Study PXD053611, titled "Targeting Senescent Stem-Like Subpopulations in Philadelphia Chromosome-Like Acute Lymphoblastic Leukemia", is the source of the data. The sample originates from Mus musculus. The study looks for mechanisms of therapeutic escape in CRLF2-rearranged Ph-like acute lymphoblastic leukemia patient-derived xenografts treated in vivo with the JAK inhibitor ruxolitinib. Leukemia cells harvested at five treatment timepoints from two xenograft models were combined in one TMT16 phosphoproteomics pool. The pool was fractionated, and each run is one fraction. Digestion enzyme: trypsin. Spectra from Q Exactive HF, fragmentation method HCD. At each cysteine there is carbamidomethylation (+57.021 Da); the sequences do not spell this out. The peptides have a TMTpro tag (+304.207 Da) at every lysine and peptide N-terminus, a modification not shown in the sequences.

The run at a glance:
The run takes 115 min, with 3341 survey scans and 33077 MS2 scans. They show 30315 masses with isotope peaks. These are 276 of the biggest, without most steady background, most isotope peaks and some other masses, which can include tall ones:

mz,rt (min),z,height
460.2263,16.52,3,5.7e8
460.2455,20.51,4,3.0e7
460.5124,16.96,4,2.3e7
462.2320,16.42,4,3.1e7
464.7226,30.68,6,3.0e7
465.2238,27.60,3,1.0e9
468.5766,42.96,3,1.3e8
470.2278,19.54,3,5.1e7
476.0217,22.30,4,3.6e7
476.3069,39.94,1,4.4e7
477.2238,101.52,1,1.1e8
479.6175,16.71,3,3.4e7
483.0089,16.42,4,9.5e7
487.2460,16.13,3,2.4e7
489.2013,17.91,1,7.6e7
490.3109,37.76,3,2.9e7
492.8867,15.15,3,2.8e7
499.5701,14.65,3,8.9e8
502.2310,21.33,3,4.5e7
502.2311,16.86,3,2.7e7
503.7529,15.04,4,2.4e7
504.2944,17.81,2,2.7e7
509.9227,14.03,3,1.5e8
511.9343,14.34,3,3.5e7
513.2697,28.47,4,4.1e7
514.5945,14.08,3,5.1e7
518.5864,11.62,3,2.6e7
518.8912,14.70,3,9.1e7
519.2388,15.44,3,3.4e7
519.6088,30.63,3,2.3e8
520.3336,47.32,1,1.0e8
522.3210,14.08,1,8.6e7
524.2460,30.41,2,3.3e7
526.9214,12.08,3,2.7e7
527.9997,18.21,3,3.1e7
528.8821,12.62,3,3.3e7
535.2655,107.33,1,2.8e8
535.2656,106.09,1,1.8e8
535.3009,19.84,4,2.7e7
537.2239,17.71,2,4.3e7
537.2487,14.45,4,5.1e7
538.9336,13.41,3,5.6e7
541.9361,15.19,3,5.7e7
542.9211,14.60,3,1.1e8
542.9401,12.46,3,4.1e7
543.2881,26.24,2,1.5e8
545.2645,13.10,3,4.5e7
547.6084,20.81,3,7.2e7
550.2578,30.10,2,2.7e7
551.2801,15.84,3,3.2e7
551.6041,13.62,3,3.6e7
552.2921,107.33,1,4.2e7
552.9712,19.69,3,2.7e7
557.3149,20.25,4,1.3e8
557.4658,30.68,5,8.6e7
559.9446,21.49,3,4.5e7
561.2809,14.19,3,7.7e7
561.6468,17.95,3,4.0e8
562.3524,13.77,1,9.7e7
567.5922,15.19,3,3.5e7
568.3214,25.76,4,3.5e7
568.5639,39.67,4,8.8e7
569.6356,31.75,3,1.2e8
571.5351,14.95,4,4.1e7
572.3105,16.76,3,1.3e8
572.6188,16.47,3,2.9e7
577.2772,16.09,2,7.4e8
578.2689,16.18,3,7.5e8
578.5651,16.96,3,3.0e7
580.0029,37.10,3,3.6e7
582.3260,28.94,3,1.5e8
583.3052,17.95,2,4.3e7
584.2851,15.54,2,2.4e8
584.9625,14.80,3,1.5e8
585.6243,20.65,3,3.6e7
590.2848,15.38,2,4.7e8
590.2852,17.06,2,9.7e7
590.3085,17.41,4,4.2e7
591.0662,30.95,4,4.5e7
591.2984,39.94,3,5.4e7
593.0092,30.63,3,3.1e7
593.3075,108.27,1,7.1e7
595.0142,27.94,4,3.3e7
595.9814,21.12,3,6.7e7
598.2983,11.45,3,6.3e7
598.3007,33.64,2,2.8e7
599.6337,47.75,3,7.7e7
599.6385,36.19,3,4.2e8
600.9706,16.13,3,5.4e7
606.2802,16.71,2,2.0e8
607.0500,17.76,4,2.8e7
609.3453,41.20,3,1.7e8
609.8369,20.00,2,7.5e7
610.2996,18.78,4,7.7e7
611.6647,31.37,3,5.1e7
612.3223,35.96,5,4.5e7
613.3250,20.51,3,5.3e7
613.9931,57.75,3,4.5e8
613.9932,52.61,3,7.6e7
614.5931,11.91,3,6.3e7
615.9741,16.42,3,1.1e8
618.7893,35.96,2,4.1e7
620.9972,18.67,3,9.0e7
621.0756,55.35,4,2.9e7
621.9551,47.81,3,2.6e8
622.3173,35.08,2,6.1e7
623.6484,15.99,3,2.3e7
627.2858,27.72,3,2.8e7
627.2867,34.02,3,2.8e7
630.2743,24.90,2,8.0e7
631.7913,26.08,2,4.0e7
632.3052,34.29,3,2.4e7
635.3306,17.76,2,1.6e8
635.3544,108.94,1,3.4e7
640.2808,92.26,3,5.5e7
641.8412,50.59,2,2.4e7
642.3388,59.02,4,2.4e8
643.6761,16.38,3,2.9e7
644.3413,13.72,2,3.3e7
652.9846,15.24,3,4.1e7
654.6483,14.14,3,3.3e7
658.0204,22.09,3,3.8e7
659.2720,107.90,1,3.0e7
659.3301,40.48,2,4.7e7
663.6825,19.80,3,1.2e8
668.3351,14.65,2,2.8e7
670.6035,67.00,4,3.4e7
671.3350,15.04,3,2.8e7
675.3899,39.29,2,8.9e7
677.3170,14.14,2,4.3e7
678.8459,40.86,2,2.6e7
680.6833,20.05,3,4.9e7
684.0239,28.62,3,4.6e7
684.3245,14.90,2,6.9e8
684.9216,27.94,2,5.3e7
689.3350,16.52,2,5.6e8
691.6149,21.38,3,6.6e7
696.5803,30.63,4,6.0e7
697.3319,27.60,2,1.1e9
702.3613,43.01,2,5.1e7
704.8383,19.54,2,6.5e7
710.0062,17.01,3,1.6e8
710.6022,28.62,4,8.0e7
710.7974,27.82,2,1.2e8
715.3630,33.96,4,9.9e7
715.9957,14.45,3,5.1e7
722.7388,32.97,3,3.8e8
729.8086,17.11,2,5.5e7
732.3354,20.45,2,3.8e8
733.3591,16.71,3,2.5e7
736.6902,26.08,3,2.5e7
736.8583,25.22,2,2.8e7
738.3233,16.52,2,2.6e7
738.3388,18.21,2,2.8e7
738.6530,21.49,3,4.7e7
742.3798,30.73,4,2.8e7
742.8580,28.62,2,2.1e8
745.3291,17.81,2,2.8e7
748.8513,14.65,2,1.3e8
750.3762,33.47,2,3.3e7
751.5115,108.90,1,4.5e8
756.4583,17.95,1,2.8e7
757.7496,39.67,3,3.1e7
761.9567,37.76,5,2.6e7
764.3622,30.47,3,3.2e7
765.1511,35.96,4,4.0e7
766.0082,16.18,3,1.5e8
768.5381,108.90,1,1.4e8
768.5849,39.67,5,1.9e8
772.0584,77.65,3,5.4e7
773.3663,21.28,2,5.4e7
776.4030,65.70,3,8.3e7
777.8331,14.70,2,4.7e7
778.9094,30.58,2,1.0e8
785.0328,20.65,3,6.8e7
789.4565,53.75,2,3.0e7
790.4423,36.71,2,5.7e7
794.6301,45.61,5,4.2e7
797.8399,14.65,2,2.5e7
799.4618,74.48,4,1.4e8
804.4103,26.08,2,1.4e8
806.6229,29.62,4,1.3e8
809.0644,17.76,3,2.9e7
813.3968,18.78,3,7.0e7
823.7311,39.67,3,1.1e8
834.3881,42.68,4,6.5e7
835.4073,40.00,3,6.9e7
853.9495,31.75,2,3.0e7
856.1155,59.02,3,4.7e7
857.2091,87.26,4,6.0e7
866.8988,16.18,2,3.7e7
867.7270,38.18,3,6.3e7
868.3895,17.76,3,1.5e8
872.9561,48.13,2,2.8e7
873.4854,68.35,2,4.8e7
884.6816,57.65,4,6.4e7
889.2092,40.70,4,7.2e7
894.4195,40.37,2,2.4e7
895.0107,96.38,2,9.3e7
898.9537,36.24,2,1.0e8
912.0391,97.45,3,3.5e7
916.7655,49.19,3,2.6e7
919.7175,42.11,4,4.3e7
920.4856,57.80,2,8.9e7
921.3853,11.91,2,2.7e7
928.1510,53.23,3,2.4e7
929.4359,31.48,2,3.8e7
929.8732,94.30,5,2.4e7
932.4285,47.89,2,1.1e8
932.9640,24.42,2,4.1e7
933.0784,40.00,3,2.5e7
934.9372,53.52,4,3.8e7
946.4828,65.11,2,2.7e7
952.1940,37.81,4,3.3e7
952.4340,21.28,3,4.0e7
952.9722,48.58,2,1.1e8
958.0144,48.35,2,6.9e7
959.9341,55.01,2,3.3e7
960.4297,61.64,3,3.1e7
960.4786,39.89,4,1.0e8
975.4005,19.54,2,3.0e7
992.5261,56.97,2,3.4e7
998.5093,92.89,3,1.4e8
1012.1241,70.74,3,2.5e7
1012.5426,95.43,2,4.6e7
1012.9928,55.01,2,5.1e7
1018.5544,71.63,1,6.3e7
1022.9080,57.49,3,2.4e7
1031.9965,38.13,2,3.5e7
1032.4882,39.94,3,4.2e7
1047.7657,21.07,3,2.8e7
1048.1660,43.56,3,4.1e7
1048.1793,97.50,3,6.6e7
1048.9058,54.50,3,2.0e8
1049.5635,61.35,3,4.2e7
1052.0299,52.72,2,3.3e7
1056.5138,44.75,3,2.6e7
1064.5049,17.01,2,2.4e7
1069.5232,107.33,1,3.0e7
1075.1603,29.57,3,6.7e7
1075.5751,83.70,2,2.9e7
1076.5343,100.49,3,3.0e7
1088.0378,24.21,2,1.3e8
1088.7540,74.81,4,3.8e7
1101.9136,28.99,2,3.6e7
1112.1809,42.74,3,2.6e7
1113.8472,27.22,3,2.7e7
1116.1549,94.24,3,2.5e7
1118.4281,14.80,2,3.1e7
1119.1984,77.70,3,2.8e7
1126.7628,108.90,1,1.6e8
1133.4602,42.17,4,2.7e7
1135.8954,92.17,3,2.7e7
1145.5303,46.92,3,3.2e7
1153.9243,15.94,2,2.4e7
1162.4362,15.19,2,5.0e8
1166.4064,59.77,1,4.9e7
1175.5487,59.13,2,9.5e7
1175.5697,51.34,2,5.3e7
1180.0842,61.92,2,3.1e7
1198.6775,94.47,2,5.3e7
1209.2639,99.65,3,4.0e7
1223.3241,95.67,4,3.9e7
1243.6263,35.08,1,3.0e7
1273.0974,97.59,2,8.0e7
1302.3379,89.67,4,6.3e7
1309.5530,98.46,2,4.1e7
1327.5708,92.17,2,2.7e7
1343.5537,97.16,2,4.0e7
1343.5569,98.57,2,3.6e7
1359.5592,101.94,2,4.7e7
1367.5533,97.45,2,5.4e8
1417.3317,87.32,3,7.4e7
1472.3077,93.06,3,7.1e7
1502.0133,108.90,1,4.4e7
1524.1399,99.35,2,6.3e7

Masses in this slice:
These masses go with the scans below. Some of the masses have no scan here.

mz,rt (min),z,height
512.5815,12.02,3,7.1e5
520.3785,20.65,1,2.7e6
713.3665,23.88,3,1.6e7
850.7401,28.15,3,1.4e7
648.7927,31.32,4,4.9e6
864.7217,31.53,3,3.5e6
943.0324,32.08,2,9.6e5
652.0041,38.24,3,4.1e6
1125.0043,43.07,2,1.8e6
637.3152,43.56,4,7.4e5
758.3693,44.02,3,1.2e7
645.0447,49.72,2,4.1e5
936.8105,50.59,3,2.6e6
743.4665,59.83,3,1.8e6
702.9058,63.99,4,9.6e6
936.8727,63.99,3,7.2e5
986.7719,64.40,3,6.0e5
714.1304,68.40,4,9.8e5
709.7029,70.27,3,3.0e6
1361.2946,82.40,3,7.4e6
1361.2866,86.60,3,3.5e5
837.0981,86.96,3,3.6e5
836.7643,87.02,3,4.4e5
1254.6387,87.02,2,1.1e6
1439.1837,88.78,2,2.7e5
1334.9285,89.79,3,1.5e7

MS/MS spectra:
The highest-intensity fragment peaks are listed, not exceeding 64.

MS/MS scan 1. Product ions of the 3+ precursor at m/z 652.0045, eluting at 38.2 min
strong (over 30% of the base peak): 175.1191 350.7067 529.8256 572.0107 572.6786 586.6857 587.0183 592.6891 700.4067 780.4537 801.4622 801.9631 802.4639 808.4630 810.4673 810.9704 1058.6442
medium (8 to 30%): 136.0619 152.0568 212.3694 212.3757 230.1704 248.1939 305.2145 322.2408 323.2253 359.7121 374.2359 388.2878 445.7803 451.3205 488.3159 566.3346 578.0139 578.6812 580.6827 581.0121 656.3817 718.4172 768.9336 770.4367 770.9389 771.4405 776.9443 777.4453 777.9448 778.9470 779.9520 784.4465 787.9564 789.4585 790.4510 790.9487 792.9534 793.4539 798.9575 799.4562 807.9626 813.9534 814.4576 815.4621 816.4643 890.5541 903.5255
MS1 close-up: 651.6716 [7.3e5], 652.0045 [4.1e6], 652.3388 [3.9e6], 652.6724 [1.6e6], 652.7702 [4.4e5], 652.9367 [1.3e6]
Annotated peaks: 175.1191 y_1, 890.5541 y_4, 445.7803 y_4^2+, 1058.6442 y_6, 529.8256 y_6^2+, 305.2145 whole tag
Candidate: S(+79.97)RTS(+79.97)PAPWKR
Assignment confidence: 70%
Not ruled out: S(+79.97)RT(+79.97)SPAPWKR (10%); SRT(+79.97)S(+79.97)PAPWKR (5%)
The site of the modification is ambiguous.

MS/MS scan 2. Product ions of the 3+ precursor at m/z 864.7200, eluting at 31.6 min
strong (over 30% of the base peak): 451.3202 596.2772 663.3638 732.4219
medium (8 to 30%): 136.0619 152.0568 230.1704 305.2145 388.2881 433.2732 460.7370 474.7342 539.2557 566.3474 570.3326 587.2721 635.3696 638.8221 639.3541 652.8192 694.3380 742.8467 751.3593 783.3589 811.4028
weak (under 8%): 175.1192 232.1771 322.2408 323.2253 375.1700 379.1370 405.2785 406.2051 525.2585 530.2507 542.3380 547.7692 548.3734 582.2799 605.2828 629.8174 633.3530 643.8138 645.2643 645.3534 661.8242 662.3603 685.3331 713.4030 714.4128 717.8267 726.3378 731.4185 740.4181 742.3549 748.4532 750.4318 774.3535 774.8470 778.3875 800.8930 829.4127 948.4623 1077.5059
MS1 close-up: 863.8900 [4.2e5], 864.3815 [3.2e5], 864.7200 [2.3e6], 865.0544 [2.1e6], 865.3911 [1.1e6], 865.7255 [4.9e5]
Annotated peaks: 451.3202 y_1, 566.3474 y_2, 433.2732 b_1, 570.3326 b_2, 645.2643 b_8^2+, 635.3696 y_3-H3PO4, 732.4219 y_4-H3PO4, 639.3541 b_3-H3PO4, 811.4028 b_5-H3PO4, 406.2051 b_5-H3PO4^2+, 948.4623 b_6-H3PO4, 474.7342 b_6-H3PO4^2+, 1077.5059 b_7-H3PO4, 539.2557 b_7-H3PO4^2+, 596.2772 b_8-H3PO4^2+, 652.8192 b_9-H3PO4^2+, 726.3378 b_10-H3PO4^2+, 783.3589 b_11-H3PO4^2+, 405.2785 a_1, 542.3380 a_2, 375.1700 internal NLM(+15.99), 305.2145 whole tag
Candidate: QHS(+79.97)GDHENLM(+15.99)NVPS(+79.97)DK
Assignment confidence: 99%
Not ruled out: nothing close

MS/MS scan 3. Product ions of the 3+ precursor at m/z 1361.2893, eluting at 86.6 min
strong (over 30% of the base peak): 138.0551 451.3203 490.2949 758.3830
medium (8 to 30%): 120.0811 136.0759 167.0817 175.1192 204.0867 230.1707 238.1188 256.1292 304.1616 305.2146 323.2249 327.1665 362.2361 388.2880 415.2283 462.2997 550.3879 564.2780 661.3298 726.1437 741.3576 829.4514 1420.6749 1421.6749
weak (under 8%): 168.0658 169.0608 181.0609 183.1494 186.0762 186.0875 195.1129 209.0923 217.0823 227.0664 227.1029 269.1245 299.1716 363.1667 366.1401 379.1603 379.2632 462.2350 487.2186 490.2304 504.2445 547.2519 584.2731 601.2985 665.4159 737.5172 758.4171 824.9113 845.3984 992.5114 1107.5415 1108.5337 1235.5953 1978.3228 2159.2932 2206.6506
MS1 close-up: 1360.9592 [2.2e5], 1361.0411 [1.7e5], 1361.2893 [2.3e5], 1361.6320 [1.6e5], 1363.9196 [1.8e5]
Annotated peaks: 175.1192 y_1, 304.1616 y_2, 564.2780 y_4, 661.3298 y_5, 758.3830 y_6, 362.2361 b_1, 490.2949 b_2, 547.2519 y_4-NH3, 741.3576 y_6-NH3, 462.2997 a_2, 238.1188 internal PSA-H2O, 256.1292 internal PSA, 299.1716 internal GAVA, 327.1665 internal PSAA, 487.2186 internal PPYE, 490.2304 internal PSAAY, 584.2731 internal PPPYE, 136.0759 Imm-Y, 305.2146 whole tag
Candidate: GQPGSAY(+79.97)DGTGQPSAAYLSMSQGAVANANSTPPPYER
Assignment confidence: 20%
Not ruled out: GQPGS(+79.97)AYDGTGQPSAAYLSMSQGAVANANSTPPPYER (10%); GQPGSAYDGTGQPSAAYLSMSQGAVANANST(+79.97)PPPYER (10%); GQPGSAYDGTGQPSAAYLSMSQGAVANANS(+79.97)TPPPYER (5%)
The site of the modification is ambiguous.

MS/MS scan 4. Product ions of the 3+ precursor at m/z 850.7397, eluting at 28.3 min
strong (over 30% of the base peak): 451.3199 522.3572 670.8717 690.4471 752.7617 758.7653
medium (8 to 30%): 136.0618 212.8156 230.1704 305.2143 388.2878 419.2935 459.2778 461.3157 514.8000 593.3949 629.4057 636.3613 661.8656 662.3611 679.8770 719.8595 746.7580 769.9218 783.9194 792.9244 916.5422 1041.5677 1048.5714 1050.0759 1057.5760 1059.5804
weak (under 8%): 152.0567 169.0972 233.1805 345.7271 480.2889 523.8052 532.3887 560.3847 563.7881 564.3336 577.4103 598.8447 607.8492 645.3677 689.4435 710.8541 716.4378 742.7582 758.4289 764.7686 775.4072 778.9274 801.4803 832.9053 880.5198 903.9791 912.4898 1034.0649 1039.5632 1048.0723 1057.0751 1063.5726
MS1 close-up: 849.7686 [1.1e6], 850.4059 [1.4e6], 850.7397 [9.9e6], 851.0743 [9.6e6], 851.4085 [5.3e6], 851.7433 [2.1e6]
Annotated peaks: 451.3199 y_1, 522.3572 y_2, 593.3949 y_3, 690.4471 y_4, 345.7271 y_4^2+, 916.5422 y_6, 461.3157 b_1, 560.3847 b_2, 801.4803 y_5-H2O, 629.4057 b_3-H3PO4, 716.4378 b_4-H3PO4, 480.2889 b_6-H3PO4^2+, 563.7881 b_7-H3PO4^2+, 532.3887 a_2, 305.2143 whole tag
Candidate: RVS(+79.97)SSRS(+79.97)VSGS(+79.97)PEPAAK
Assignment confidence: 15%
Not ruled out: RVSS(+79.97)SRS(+79.97)VSGS(+79.97)PEPAAK (15%); RVS(+79.97)SSRSVS(+79.97)GS(+79.97)PEPAAK (10%); RVSSS(+79.97)RS(+79.97)VSGS(+79.97)PEPAAK (10%)
The site of the modification is ambiguous.

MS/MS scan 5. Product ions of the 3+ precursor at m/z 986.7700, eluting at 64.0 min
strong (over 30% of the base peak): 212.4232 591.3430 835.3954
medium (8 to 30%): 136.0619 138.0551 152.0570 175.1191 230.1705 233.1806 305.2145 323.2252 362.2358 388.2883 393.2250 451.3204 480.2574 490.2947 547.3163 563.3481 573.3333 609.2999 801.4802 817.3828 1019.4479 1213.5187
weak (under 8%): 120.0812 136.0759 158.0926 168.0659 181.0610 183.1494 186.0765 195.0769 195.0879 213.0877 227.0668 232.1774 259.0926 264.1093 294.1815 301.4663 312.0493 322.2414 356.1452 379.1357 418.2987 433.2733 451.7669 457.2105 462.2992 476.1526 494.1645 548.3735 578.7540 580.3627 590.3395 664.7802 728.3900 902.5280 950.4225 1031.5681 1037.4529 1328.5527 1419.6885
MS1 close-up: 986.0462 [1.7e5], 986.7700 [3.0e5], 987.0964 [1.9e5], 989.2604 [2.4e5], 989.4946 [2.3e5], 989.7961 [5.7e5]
Annotated peaks: 175.1191 y_1, 393.2250 y_3, 480.2574 y_4, 609.2999 y_5, 835.3954 y_7, 950.4225 y_8, 362.2358 b_1, 490.2947 b_2, 591.3430 b_3, 801.4802 b_5, 902.5280 b_6, 1031.5681 b_7, 1419.6885 b_11, 158.0926 y_1-NH3, 817.3828 y_7-H2O, 1019.4479 y_9-H3PO4, 578.7540 y_10-H3PO4^2+, 1213.5187 y_11-H3PO4, 1328.5527 y_12-H3PO4, 664.7802 y_12-H3PO4^2+, 573.3333 b_3-H2O, 462.2992 a_2, 563.3481 a_3, 195.0879 internal GH, 213.0877 internal DP, 259.0926 internal EE, 356.1452 internal PEE, 120.0812 Imm-F, 305.2145 whole tag
Candidate: GQTPLTEGSEDLDGHS(+79.97)DPEESFAR
Assignment confidence: 99%
Not ruled out: nothing close

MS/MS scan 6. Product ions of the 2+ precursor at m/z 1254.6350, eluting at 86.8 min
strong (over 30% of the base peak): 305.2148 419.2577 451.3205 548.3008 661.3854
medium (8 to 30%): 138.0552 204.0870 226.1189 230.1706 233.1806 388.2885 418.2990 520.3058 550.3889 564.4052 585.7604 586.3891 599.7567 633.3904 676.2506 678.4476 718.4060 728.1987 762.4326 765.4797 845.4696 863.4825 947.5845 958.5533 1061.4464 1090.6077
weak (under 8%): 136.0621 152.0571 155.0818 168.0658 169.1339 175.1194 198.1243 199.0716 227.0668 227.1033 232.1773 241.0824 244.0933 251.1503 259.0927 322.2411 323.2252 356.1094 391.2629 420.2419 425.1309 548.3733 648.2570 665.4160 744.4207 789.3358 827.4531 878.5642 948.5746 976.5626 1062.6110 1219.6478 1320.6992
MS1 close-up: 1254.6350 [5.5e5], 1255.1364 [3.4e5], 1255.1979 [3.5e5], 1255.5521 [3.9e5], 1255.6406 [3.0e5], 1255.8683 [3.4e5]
Annotated peaks: 451.3205 y_1, 564.4052 y_2, 678.4476 y_3, 765.4797 y_4, 878.5642 y_5, 419.2577 b_1, 548.3008 b_2, 661.3854 b_3, 762.4326 b_4, 863.4825 b_5, 976.5626 b_6, 1090.6077 b_7, 1219.6478 b_8, 947.5845 y_6-H3PO4, 1062.6110 y_7-H3PO4, 1320.6992 y_9-H3PO4, 744.4207 b_4-H2O, 845.4696 b_5-H2O, 958.5533 b_6-H2O, 391.2629 a_1, 520.3058 a_2, 633.3904 a_3, 948.5746 a_6, 241.0824 internal EE-H2O, 244.0933 internal NE, 259.0927 internal EE, 305.2148 whole tag
Candidate: NEITTLNEEDS(+79.97)ISNLK
Assignment confidence: 90%
Not ruled out: nothing close

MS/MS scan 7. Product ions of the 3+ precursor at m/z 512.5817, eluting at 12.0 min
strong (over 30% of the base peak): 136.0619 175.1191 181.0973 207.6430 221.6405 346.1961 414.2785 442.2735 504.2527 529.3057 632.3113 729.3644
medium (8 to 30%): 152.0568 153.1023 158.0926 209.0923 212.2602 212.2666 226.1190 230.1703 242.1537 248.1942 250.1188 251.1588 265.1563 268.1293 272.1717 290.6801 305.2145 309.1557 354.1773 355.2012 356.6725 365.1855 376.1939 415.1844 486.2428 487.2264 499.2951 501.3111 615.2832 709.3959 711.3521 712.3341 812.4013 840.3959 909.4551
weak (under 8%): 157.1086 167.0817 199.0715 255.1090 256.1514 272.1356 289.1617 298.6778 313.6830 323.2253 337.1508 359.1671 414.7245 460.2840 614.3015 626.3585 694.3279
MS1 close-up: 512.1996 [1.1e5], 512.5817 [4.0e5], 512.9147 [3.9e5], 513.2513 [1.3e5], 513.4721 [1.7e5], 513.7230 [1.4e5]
Annotated peaks: 175.1191 y_1, 289.1617 y_2, 376.1939 y_3, 504.2527 y_4, 632.3113 y_5, 729.3644 y_6, 365.1855 y_6^2+, 442.2735 b_1, 221.6405 b_1^2+, 529.3057 b_2, 265.1563 b_2^2+, 626.3585 b_3, 313.6830 b_3^2+, 157.1086 y_1-H2O, 158.0926 y_1-NH3, 272.1356 y_2-NH3, 359.1671 y_3-NH3, 486.2428 y_4-H2O, 487.2264 y_4-NH3, 614.3015 y_5-H2O, 615.2832 y_5-NH3, 711.3521 y_6-H2O, 712.3341 y_6-NH3, 356.6725 y_6-NH3^2+, 812.4013 y_7-H3PO4, 909.4551 y_8-H3PO4, 256.1514 b_2-H2O^2+, 709.3959 b_4-H3PO4, 355.2012 b_4-H3PO4^2+, 414.2785 a_1, 501.3111 a_2, 226.1190 internal PQ, 354.1773 internal PQQ, 305.2145 whole tag
Candidate: HSPT(+79.97)PQQSNR
Assignment confidence: 99%
Not ruled out: nothing close

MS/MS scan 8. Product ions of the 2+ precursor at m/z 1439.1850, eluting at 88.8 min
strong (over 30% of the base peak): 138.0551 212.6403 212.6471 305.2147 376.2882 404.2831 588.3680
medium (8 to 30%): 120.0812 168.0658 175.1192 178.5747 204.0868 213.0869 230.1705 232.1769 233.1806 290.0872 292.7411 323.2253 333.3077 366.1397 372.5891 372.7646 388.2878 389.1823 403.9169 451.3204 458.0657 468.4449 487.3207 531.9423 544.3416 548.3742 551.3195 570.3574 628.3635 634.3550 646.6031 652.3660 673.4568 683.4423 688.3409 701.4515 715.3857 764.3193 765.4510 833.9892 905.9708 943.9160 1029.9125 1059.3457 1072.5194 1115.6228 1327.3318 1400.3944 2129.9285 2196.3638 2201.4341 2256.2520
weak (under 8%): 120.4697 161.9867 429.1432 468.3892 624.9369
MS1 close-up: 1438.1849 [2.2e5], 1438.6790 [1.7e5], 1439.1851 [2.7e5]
Annotated peaks: 175.1192 y_1, 1072.5194 y_10, 404.2831 b_1, 551.3195 b_2, 652.3660 b_3, 765.4510 b_4, 487.3207 b_2-CH4SO, 588.3680 b_3-CH4SO, 634.3550 b_3-H2O, 701.4515 b_4-CH4SO, 376.2882 a_1, 389.1823 internal PYQ, 305.2147 whole tag
Candidate: VM(+15.99)TIPYQPMPASS(+79.97)PVICAGGQDR picked at isotope +2
Assignment confidence: 65%
Not ruled out: VM(+15.99)TIPY(+79.97)QPMPASSPVICAGGQDR picked at isotope +2 (15%); VM(+15.99)TIPYQPMPAS(+79.97)SPVICAGGQDR picked at isotope +2 (10%)
The site of the modification is ambiguous.

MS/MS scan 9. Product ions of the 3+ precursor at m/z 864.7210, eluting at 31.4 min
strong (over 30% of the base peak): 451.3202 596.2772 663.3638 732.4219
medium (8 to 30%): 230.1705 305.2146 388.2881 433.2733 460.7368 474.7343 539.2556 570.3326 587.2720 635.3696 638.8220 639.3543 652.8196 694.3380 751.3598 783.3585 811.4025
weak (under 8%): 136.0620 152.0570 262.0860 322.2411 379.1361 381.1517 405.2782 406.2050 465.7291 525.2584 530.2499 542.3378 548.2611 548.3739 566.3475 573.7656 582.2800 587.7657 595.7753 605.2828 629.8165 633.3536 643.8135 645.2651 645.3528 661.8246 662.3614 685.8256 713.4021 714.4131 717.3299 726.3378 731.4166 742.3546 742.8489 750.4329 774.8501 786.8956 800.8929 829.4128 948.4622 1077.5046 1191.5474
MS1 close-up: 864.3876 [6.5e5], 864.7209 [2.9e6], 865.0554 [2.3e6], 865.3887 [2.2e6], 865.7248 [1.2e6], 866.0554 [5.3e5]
Same precursor as scan 2 and at about the same time. The peaks in common include scan 2's b_1, b_2, b_8^2+, y_1 and y_2.
Annotated peaks: 451.3202 y_1, 566.3475 y_2, 595.7753 y_7^2+, 433.2733 b_1, 570.3326 b_2, 645.2651 b_8^2+, 635.3696 y_3-H3PO4, 732.4219 y_4-H3PO4, 639.3543 b_3-H3PO4, 811.4025 b_5-H3PO4, 406.2050 b_5-H3PO4^2+, 948.4622 b_6-H3PO4, 474.7343 b_6-H3PO4^2+, 1077.5046 b_7-H3PO4, 539.2556 b_7-H3PO4^2+, 1191.5474 b_8-H3PO4, 596.2772 b_8-H3PO4^2+, 652.8196 b_9-H3PO4^2+, 726.3378 b_10-H3PO4^2+, 783.3585 b_11-H3PO4^2+, 405.2782 a_1, 542.3378 a_2, 262.0860 internal M(+15.99)N, 381.1517 internal HEN, 305.2146 whole tag
Candidate: QHS(+79.97)GDHENLM(+15.99)NVPS(+79.97)DK
Assignment confidence: 99%
Not ruled out: nothing close

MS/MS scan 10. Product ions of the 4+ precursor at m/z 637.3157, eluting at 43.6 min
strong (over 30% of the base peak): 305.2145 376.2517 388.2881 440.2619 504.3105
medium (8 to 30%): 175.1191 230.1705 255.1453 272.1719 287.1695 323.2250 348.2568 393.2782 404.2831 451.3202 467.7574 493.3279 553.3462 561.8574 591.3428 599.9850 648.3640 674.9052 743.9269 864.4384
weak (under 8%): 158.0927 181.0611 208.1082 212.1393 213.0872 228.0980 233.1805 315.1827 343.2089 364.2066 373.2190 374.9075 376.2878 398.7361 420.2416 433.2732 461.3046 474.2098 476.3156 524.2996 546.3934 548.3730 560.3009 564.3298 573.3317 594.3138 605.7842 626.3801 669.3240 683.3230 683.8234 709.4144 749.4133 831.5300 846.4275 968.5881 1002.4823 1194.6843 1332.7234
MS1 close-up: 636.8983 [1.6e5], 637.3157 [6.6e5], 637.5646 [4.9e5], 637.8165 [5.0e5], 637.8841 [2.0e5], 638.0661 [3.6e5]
Annotated peaks: 175.1191 y_1, 272.1719 y_2, 343.2089 y_3, 440.2619 y_4, 553.3462 y_5, 493.3279 y_6^2+, 561.8574 y_7^2+, 374.9075 y_7^3+, 626.3801 y_8^2+, 674.9052 y_9^2+, 376.2517 b_1, 504.3105 b_2, 591.3428 b_3, 648.3640 b_4, 749.4133 b_5, 864.4384 b_6, 158.0927 y_1-NH3, 255.1453 y_2-NH3, 709.4144 y_10-H3PO4^2+, 573.3317 b_3-H2O, 846.4275 b_6-H2O, 348.2568 a_1, 476.3156 a_2, 546.3934 internal KI, 305.2145 whole tag
Candidate: AQSGTDS(+79.97)S(+79.97)PEHKIPAPR
Assignment confidence: 99%
Not ruled out: nothing close

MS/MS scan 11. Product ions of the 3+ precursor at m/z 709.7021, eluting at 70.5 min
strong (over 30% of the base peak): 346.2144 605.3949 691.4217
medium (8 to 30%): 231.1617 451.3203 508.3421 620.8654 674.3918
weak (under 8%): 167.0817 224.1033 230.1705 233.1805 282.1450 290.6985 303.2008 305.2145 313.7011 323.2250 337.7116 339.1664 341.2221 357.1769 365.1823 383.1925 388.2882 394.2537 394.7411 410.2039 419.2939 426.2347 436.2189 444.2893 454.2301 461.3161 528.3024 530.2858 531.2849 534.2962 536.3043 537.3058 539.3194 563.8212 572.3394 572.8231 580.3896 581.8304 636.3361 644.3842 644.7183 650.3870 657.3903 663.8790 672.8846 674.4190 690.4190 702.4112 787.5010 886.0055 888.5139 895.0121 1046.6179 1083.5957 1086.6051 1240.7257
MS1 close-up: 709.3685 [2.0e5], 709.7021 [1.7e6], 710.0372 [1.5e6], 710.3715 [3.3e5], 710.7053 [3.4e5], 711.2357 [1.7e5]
Annotated peaks: 451.3203 y_1, 508.3421 y_2, 605.3949 y_3, 303.2008 y_3^2+, 461.3161 b_1, 231.1617 b_1^2+, 674.4190 y_4-H3PO4, 337.7116 y_4-H3PO4^2+, 787.5010 y_5-H3PO4, 394.2537 y_5-H3PO4^2+, 1046.6179 y_8-H3PO4, 572.3394 y_9-H3PO4^2+, 1240.7257 y_10-H3PO4, 620.8654 y_10-H3PO4^2+, 691.4217 b_3-H3PO4, 346.2144 b_3-H3PO4^2+, 394.7411 b_4-H3PO4^2+, 537.3058 b_7-H3PO4^2+, 572.8231 b_8-H3PO4^2+, 580.3896 a_2, 282.1450 internal PPS, 357.1769 internal PSTA, 383.1925 internal PPST, 454.2301 internal PPSTA, 305.2145 whole tag
Candidate: RFT(+79.97)PPSTALS(+79.97)PGK
Assignment confidence: 99%
Not ruled out: nothing close

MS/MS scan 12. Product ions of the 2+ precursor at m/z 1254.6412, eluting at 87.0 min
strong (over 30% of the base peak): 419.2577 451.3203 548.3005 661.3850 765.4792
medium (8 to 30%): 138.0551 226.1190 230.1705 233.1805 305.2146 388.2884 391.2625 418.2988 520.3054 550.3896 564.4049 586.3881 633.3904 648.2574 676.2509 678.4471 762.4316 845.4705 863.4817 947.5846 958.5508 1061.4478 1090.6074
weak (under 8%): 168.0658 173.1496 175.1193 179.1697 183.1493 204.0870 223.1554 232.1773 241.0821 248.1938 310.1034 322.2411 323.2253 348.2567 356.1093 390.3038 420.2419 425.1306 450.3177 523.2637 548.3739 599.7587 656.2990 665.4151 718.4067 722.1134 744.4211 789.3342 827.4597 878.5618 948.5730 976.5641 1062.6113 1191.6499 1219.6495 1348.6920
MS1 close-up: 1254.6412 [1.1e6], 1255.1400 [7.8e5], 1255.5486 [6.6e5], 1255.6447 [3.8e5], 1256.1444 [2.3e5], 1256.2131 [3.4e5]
The same precursor as scan 6 and at about the same time. Shared peaks include that scan's b_6, b_7, b_8, y_1, y_2, y_3, y_4 and y_5.
Annotated peaks: 451.3203 y_1, 564.4049 y_2, 678.4471 y_3, 765.4792 y_4, 878.5618 y_5, 419.2577 b_1, 548.3005 b_2, 661.3850 b_3, 762.4316 b_4, 863.4817 b_5, 976.5641 b_6, 1090.6074 b_7, 1219.6495 b_8, 1348.6920 b_9, 947.5846 y_6-H3PO4, 1062.6113 y_7-H3PO4, 1191.6499 y_8-H3PO4, 744.4211 b_4-H2O, 845.4705 b_5-H2O, 958.5508 b_6-H2O, 391.2625 a_1, 520.3054 a_2, 633.3904 a_3, 948.5730 a_6, 305.2146 whole tag
Candidate: NEITTLNEEDS(+79.97)ISNLK
Assignment confidence: 99%
Not ruled out: nothing close

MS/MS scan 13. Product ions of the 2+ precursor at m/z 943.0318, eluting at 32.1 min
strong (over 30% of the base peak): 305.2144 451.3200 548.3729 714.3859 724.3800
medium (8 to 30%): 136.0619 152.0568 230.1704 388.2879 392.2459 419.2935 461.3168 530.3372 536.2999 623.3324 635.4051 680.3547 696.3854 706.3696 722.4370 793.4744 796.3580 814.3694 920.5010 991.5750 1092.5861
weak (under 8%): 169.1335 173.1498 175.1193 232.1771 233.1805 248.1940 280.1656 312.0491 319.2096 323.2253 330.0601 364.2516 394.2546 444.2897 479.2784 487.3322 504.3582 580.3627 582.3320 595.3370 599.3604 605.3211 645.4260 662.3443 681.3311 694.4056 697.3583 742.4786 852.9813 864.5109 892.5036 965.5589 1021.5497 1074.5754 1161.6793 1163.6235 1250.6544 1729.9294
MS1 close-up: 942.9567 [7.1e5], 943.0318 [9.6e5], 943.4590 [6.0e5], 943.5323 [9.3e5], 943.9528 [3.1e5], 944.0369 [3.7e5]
Annotated peaks: 451.3200 y_1, 548.3729 y_2, 635.4051 y_3, 722.4370 y_4, 793.4744 y_5, 864.5109 y_6, 965.5589 y_7, 1161.6793 y_9, 392.2459 b_1, 479.2784 b_2, 536.2999 b_3, 623.3324 b_4, 724.3800 b_5, 920.5010 b_7, 1021.5497 b_8, 1092.5861 b_9, 1163.6235 b_10, 1250.6544 b_11, 605.3211 b_4-H2O, 706.3696 b_5-H2O, 1074.5754 b_9-H2O, 364.2516 a_1, 595.3370 a_4, 696.3854 a_5, 892.5036 a_7, 305.2144 whole tag
Candidate: SSGSTPVTAASSPK
Assignment confidence: 99%
Not ruled out: nothing close

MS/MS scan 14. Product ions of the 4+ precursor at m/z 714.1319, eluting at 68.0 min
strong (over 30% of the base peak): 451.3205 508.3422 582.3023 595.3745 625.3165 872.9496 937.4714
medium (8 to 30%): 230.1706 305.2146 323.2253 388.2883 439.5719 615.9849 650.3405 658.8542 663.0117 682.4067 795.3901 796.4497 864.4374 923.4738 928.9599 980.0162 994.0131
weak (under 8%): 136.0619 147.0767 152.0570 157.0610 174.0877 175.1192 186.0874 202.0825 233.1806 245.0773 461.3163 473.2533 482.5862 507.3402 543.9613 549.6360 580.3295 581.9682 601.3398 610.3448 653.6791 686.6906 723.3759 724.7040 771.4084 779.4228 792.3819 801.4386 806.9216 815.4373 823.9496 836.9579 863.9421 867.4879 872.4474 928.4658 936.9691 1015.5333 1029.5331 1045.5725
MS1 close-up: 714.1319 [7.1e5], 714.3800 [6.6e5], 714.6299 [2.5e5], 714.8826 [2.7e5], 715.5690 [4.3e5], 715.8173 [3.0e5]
Annotated peaks: 451.3205 y_1, 508.3422 y_2, 595.3745 y_3, 682.4067 y_4, 796.4497 y_5, 867.4879 y_6, 461.3163 b_1, 1045.5725 b_6, 601.3398 b_7^2+, 658.8542 b_8^2+, 439.5719 b_8^3+, 723.3759 b_9^2+, 482.5862 b_9^3+, 815.4373 b_11^2+, 543.9613 b_11^3+, 872.9496 b_12^2+, 582.3023 b_12^3+, 937.4714 b_13^2+, 625.3165 b_13^3+, 994.0131 b_14^2+, 663.0117 b_14^3+, 1029.5331 b_15^2+, 686.6906 b_15^3+, 724.7040 b_16^3+, 779.4228 y_5-NH3, 650.3405 b_8-NH3^2+, 771.4084 b_10-NH3^2+, 806.9216 b_11-NH3^2+, 863.9421 b_12-H2O^2+, 864.4374 b_12-NH3^2+, 928.4658 b_13-H2O^2+, 928.9599 b_13-NH3^2+, 174.0877 internal NS-CO, 186.0874 internal AN, 202.0825 internal NS, 245.0773 internal DE, 305.2146 whole tag
Candidate: RQAQQERDELADEIANSSGK
Assignment confidence: 99%
Not ruled out: nothing close

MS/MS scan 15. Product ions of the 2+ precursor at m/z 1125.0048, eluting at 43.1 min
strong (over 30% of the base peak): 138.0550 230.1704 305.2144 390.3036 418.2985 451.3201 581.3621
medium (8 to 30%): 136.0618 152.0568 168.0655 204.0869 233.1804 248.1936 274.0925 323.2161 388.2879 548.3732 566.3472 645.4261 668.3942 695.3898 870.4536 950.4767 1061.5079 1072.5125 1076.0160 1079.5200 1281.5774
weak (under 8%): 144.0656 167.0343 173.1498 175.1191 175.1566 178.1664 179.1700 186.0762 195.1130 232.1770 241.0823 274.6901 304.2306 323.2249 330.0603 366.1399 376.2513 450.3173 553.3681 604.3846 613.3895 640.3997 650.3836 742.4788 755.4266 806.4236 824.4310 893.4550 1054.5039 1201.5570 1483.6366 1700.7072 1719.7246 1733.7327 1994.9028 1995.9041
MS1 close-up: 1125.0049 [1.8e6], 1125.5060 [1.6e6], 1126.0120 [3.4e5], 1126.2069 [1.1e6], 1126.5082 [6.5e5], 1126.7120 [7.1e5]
Annotated peaks: 451.3201 y_1, 566.3472 y_2, 695.3898 y_3, 824.4310 y_4, 418.2985 b_1, 581.3621 b_2, 668.3942 b_3, 755.4266 b_4, 870.4536 b_5, 1072.5125 b_7, 1201.5570 b_8, 806.4236 y_4-H2O, 893.4550 y_5-H3PO4, 950.4767 y_6-H3PO4, 1079.5200 y_7-H3PO4, 1281.5774 y_9-H3PO4, 1483.6366 y_11-H3PO4, 1733.7327 y_13-H3PO4, 650.3836 b_3-H2O, 1054.5039 b_7-H2O, 1700.7072 b_13-H3PO4, 390.3036 a_1, 553.3681 a_2, 640.3997 a_3, 1076.0160 precursor-H3PO4^2+, 305.2144 whole tag
Candidate: IYSSDSDEGS(+79.97)EEDK
Assignment confidence: 99%
Not ruled out: nothing close

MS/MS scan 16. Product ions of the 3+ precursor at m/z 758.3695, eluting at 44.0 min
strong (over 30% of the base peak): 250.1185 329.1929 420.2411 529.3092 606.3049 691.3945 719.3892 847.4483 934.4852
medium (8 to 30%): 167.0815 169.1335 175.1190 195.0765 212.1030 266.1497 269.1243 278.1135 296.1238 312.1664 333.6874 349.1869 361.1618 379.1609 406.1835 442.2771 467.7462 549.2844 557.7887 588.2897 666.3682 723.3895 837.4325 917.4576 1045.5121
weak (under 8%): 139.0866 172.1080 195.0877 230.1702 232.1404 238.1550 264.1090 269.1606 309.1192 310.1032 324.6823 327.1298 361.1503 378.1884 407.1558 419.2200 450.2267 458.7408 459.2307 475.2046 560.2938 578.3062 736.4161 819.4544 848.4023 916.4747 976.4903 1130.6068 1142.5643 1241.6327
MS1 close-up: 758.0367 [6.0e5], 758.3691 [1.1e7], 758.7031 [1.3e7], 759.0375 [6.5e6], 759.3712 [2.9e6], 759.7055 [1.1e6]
Annotated peaks: 175.1190 y_1, 232.1404 y_2, 329.1929 y_3, 442.2771 y_4, 529.3092 y_5, 666.3682 y_6, 333.6874 y_6^2+, 723.3895 y_7, 837.4325 y_8, 419.2200 y_8^2+, 934.4852 y_9, 467.7462 y_9^2+, 1130.6068 y_11, 420.2411 b_1, 549.2844 b_2, 606.3049 b_3, 719.3892 b_4, 847.4483 b_5, 976.4903 b_6, 312.1664 y_3-NH3, 324.6823 y_6-H2O^2+, 916.4747 y_9-H2O, 917.4576 y_9-NH3, 458.7408 y_9-H2O^2+, 459.2307 y_9-NH3^2+, 588.2897 b_3-H2O, 1045.5121 b_7-H3PO4, 1142.5643 b_8-H3PO4, 1241.6327 b_9-H3PO4, 578.3062 a_3, 691.3945 a_4, 819.4544 a_5, 195.0877 internal GH, 212.1030 internal PN, 269.1243 internal PNG, 406.1835 internal PNGH
Candidate: DEGIQES(+79.97)PVPNGHSLPGR
Assignment confidence: 99%
Not ruled out: nothing close

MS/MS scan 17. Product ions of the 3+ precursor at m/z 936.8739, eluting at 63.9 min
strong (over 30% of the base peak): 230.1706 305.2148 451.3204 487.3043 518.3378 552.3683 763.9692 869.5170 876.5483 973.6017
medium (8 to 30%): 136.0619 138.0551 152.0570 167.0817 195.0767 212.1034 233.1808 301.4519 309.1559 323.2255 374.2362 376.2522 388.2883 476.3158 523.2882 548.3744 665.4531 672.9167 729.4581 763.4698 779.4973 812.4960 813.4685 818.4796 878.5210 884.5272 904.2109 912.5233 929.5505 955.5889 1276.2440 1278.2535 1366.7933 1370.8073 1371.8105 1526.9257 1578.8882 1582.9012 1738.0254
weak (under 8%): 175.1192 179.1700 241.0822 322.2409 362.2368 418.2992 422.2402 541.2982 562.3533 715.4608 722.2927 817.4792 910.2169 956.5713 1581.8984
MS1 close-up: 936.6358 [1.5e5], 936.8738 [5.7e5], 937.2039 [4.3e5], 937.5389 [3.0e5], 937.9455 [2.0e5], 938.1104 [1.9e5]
Annotated peaks: 451.3204 y_1, 552.3683 y_2, 665.4531 y_3, 779.4973 y_4, 876.5483 y_5, 973.6017 y_6, 487.3043 y_6^2+, 362.2368 b_1, 518.3378 b_2, 912.5233 b_6, 672.9167 b_7^2+, 729.4581 b_8^2+, 955.5889 y_6-H2O, 956.5713 y_6-NH3, 1366.7933 y_10-H3PO4, 1526.9257 b_9-H3PO4, 763.9692 b_9-H3PO4^2+, 812.4960 b_10-H3PO4^2+, 1738.0254 b_11-H3PO4, 869.5170 b_11-H3PO4^2+, 884.5272 a_6, 904.2109 precursor-H3PO4^3+, 212.1034 internal PN, 309.1559 internal PNP, 422.2402 internal PPNL, 523.2882 internal PPNLT, 562.3533 internal EK, 305.2148 whole tag
Candidate: GRPPAEKLS(+79.97)PNPPNLTK
Assignment confidence: 99%
Not ruled out: nothing close

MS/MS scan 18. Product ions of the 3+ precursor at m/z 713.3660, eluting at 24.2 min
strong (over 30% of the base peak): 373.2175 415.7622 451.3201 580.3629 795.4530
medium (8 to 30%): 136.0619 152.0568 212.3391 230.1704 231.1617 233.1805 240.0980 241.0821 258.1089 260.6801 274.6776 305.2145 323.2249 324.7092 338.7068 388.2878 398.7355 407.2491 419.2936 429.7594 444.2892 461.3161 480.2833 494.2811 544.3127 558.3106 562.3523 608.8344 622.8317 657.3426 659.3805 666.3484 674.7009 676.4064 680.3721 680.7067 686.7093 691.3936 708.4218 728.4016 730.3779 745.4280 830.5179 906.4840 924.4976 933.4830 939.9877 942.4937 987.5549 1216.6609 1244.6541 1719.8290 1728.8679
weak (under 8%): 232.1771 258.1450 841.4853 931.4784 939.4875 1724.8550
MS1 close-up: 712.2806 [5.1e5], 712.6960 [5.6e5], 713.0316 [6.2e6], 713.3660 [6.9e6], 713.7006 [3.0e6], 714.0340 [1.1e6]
Annotated peaks: 451.3201 y_1, 745.4280 y_3, 373.2175 y_3^2+, 429.7594 y_4^2+, 987.5549 y_5, 494.2811 y_5^2+, 558.3106 y_6^2+, 728.4016 y_3-NH3, 841.4853 y_4-NH3
Candidate: TTCPVCQELLT(+79.97)K
Assignment confidence: 30%
Not ruled out: NMLWGS(+79.97)ELNQEK picked at isotope +1 (10%)
The evidence is split between these peptides.

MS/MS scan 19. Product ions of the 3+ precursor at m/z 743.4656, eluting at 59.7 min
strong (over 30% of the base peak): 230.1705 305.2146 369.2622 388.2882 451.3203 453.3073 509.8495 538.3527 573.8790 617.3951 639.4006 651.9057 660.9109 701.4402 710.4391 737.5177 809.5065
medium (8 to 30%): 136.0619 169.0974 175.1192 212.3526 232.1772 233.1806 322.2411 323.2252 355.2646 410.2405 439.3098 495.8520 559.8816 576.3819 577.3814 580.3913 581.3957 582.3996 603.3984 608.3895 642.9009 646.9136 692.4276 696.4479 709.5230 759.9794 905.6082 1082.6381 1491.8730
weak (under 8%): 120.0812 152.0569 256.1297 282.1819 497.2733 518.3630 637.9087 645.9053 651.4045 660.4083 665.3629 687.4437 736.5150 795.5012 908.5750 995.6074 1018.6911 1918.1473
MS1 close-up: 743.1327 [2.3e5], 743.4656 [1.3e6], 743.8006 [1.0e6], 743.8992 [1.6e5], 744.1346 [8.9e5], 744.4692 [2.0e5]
Annotated peaks: 451.3203 y_1, 538.3527 y_2, 639.4006 y_3, 710.4391 y_4, 809.5065 y_5, 908.5750 y_6, 995.6074 y_7, 1082.6381 y_8, 1491.8730 y_12, 737.5177 b_1, 369.2622 b_1^2+, 905.6082 b_3, 453.3073 b_3^2+, 1018.6911 b_4, 509.8495 b_4^2+, 573.8790 b_5^2+, 617.3951 b_6^2+, 660.9109 b_7^2+, 759.9794 b_9^2+, 795.5012 b_10^2+, 692.4276 y_4-H2O, 608.3895 b_6-H2O^2+, 651.9057 b_7-H2O^2+, 701.4402 b_8-H2O^2+, 709.5230 a_1, 169.0974 internal PA, 282.1819 internal PAL, 410.2405 internal PALQ, 497.2733 internal PALQS, 305.2146 whole tag
Candidate: KPALQSSVVATSK
Assignment confidence: 99%
Not ruled out: nothing close

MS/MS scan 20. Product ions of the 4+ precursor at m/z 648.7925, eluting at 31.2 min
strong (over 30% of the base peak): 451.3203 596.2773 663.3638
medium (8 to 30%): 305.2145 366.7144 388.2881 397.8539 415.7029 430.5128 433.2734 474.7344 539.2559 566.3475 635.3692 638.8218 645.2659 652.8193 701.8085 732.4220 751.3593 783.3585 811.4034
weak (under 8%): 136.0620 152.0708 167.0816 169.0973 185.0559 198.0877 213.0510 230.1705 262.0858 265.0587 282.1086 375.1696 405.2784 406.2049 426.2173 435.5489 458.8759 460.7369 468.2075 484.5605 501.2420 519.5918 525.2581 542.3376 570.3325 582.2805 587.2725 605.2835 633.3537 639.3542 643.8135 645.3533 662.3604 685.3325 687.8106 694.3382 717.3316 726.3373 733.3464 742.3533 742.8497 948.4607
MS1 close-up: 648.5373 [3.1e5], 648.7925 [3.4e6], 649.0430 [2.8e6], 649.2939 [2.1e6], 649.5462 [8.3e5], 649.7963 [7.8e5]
Same neutral mass as scan 9, at another charge and at about the same time. The peaks in common include scan 9's b_1, b_2, b_8^2+, y_1 and y_2.
Annotated peaks: 451.3203 y_1, 566.3475 y_2, 733.3464 y_3, 415.7029 y_4^2+, 433.2734 b_1, 570.3325 b_2, 645.2659 b_8^2+, 430.5128 b_8^3+, 701.8085 b_9^2+, 468.2075 b_9^3+, 635.3692 y_3-H3PO4, 732.4220 y_4-H3PO4, 366.7144 y_4-H3PO4^2+, 639.3542 b_3-H3PO4, 811.4034 b_5-H3PO4, 406.2049 b_5-H3PO4^2+, 948.4607 b_6-H3PO4, 474.7344 b_6-H3PO4^2+, 539.2559 b_7-H3PO4^2+, 596.2773 b_8-H3PO4^2+, 652.8193 b_9-H3PO4^2+, 726.3373 b_10-H3PO4^2+, 783.3585 b_11-H3PO4^2+, 405.2784 a_1, 542.3376 a_2, 262.0858 internal M(+15.99)N, 265.0587 internal PS(+79.97), 375.1696 internal NLM(+15.99), 305.2145 whole tag
Candidate: QHS(+79.97)GDHENLM(+15.99)NVPS(+79.97)DK
Assignment confidence: 99%
Not ruled out: nothing close

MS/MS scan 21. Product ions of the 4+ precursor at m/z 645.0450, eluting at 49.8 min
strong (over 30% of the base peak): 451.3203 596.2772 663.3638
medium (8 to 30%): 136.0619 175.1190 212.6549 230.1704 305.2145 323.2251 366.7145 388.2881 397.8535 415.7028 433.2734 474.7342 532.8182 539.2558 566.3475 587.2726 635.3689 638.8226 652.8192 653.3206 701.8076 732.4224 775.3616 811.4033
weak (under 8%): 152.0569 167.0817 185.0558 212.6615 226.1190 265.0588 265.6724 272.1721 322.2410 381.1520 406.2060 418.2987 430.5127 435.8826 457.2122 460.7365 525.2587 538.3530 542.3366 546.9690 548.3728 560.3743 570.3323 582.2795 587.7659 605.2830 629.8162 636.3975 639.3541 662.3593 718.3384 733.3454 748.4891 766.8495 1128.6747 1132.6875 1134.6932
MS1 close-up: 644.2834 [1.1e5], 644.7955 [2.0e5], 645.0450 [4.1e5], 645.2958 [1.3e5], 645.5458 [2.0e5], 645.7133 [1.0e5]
Annotated peaks: 451.3203 y_1, 566.3475 y_2, 733.3454 y_3, 415.7028 y_4^2+, 433.2734 b_1, 570.3323 b_2, 430.5127 b_8^3+, 701.8076 b_9^2+, 635.3689 y_3-H3PO4, 732.4224 y_4-H3PO4, 366.7145 y_4-H3PO4^2+, 639.3541 b_3-H3PO4, 811.4033 b_5-H3PO4, 406.2060 b_5-H3PO4^2+, 474.7342 b_6-H3PO4^2+, 539.2558 b_7-H3PO4^2+, 596.2772 b_8-H3PO4^2+, 652.8192 b_9-H3PO4^2+, 718.3384 b_10-H3PO4^2+, 775.3616 b_11-H3PO4^2+, 542.3366 a_2, 265.0588 internal PS(+79.97), 381.1520 internal HEN, 305.2145 whole tag, 653.3206 b_9-H3PO4^2+ isotope
Candidate: QHS(+79.97)GDHENLMNVPS(+79.97)DK picked at isotope +1
Assignment confidence: 99%
Not ruled out: nothing close

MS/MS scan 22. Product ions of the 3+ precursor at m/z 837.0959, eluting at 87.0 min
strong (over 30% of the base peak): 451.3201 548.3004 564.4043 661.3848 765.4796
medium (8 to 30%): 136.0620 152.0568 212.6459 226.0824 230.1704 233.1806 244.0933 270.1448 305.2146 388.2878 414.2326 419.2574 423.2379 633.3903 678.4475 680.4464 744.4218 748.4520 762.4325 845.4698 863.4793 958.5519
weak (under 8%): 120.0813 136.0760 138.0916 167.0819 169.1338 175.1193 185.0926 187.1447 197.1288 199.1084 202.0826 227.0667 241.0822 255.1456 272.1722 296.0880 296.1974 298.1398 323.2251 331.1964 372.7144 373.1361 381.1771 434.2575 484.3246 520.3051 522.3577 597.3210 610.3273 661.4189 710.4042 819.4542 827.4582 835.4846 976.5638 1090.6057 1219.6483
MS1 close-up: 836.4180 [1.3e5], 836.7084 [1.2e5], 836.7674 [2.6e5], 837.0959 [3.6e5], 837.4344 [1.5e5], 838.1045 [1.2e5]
Annotated peaks: 451.3201 y_1, 564.4043 y_2, 678.4475 y_3, 765.4796 y_4, 419.2574 b_1, 548.3004 b_2, 661.3848 b_3, 762.4325 b_4, 863.4793 b_5, 976.5638 b_6, 1090.6057 b_7, 1219.6483 b_8, 661.4189 y_3-NH3, 748.4520 y_4-NH3, 744.4218 b_4-H2O, 845.4698 b_5-H2O, 958.5519 b_6-H2O, 520.3051 a_2, 633.3903 a_3, 835.4846 a_5, 202.0826 internal SN, 226.0824 internal NE-H2O, 244.0933 internal NE, 373.1361 internal NEE, 305.2146 whole tag
Candidate: NEITTLNEEDS(+79.97)ISNLK picked at isotope +1
Assignment confidence: 99%
Not ruled out: nothing close

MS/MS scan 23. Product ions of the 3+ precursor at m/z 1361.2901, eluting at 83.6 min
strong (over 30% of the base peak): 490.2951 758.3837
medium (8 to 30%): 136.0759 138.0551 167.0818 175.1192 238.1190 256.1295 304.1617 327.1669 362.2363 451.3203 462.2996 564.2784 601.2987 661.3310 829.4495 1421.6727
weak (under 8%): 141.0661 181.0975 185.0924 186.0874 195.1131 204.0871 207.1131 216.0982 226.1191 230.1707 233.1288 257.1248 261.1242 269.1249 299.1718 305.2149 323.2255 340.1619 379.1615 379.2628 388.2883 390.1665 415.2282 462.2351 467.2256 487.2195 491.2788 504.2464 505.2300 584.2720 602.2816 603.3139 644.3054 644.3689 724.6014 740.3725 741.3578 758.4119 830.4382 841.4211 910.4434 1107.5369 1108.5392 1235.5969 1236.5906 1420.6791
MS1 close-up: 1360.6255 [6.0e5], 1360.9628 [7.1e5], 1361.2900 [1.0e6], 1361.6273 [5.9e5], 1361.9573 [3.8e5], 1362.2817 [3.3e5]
Annotated peaks: 175.1192 y_1, 304.1617 y_2, 467.2256 y_3, 564.2784 y_4, 661.3310 y_5, 758.3837 y_6, 362.2363 b_1, 490.2951 b_2, 644.3689 b_4, 644.3054 y_5-NH3, 740.3725 y_6-H2O, 741.3578 y_6-NH3, 841.4211 y_7-H3PO4, 462.2996 a_2, 167.0818 internal PS-H2O, 185.0924 internal PS, 186.0874 internal GQ, 195.1131 internal PP, 216.0982 internal SQ, 226.1191 internal QP, 233.1288 internal PY-CO, 238.1190 internal PSA-H2O, 256.1295 internal PSA, 257.1248 internal QGA, 261.1242 internal PY, 299.1718 internal GAVA, 327.1669 internal PSAA, 379.1615 internal GSAY, 390.1665 internal PYE, 487.2195 internal PPYE, 584.2720 internal PPPYE, 603.3139 internal PSAAYL, 136.0759 Imm-Y, 305.2149 whole tag
Candidate: GQPGSAYDGTGQPSAAYLSMSQGAVANANST(+79.97)PPPYER
Assignment confidence: 55%
Not ruled out: GQPGSAYDGTGQPSAAYLSMSQGAVANANS(+79.97)TPPPYER (10%); GQPGSAY(+79.97)DGTGQPSAAYLSMSQGAVANANSTPPPYER (5%)
The site of the modification is ambiguous.

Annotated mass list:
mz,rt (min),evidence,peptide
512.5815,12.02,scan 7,HSPT(+79.97)PQQSNR
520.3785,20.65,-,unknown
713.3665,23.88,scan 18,TTCPVCQELLT(+79.97)K (only a guess)
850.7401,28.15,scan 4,RVS(+79.97)SSRS(+79.97)VSGS(+79.97)PEPAAK (only a guess)
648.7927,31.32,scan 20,QHS(+79.97)GDHENLM(+15.99)NVPS(+79.97)DK
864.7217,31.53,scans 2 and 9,QHS(+79.97)GDHENLM(+15.99)NVPS(+79.97)DK
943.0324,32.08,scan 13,SSGSTPVTAASSPK
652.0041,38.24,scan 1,S(+79.97)RTS(+79.97)PAPWKR (site uncertain)
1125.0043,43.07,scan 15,IYSSDSDEGS(+79.97)EEDK
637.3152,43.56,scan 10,AQSGTDS(+79.97)S(+79.97)PEHKIPAPR
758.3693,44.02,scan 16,DEGIQES(+79.97)PVPNGHSLPGR
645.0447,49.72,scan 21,QHS(+79.97)GDHENLMNVPS(+79.97)DK picked at isotope +1
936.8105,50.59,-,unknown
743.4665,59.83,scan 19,KPALQSSVVATSK
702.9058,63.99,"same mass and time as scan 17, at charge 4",GRPPAEKLS(+79.97)PNPPNLTK
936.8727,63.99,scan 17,GRPPAEKLS(+79.97)PNPPNLTK
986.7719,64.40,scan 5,GQTPLTEGSEDLDGHS(+79.97)DPEESFAR
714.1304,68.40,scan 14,RQAQQERDELADEIANSSGK
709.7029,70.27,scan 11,RFT(+79.97)PPSTALS(+79.97)PGK
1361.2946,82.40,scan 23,GQPGSAYDGTGQPSAAYLSMSQGAVANANST(+79.97)PPPYER (uncertain)
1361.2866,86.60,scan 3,GQPGSAY(+79.97)DGTGQPSAAYLSMSQGAVANANSTPPPYER (only a guess)
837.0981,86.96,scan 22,NEITTLNEEDS(+79.97)ISNLK picked at isotope +1
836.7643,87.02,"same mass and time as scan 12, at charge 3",NEITTLNEEDS(+79.97)ISNLK
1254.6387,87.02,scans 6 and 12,NEITTLNEEDS(+79.97)ISNLK
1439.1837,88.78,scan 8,VM(+15.99)TIPYQPMPASS(+79.97)PVICAGGQDR picked at isotope +2 (site uncertain)
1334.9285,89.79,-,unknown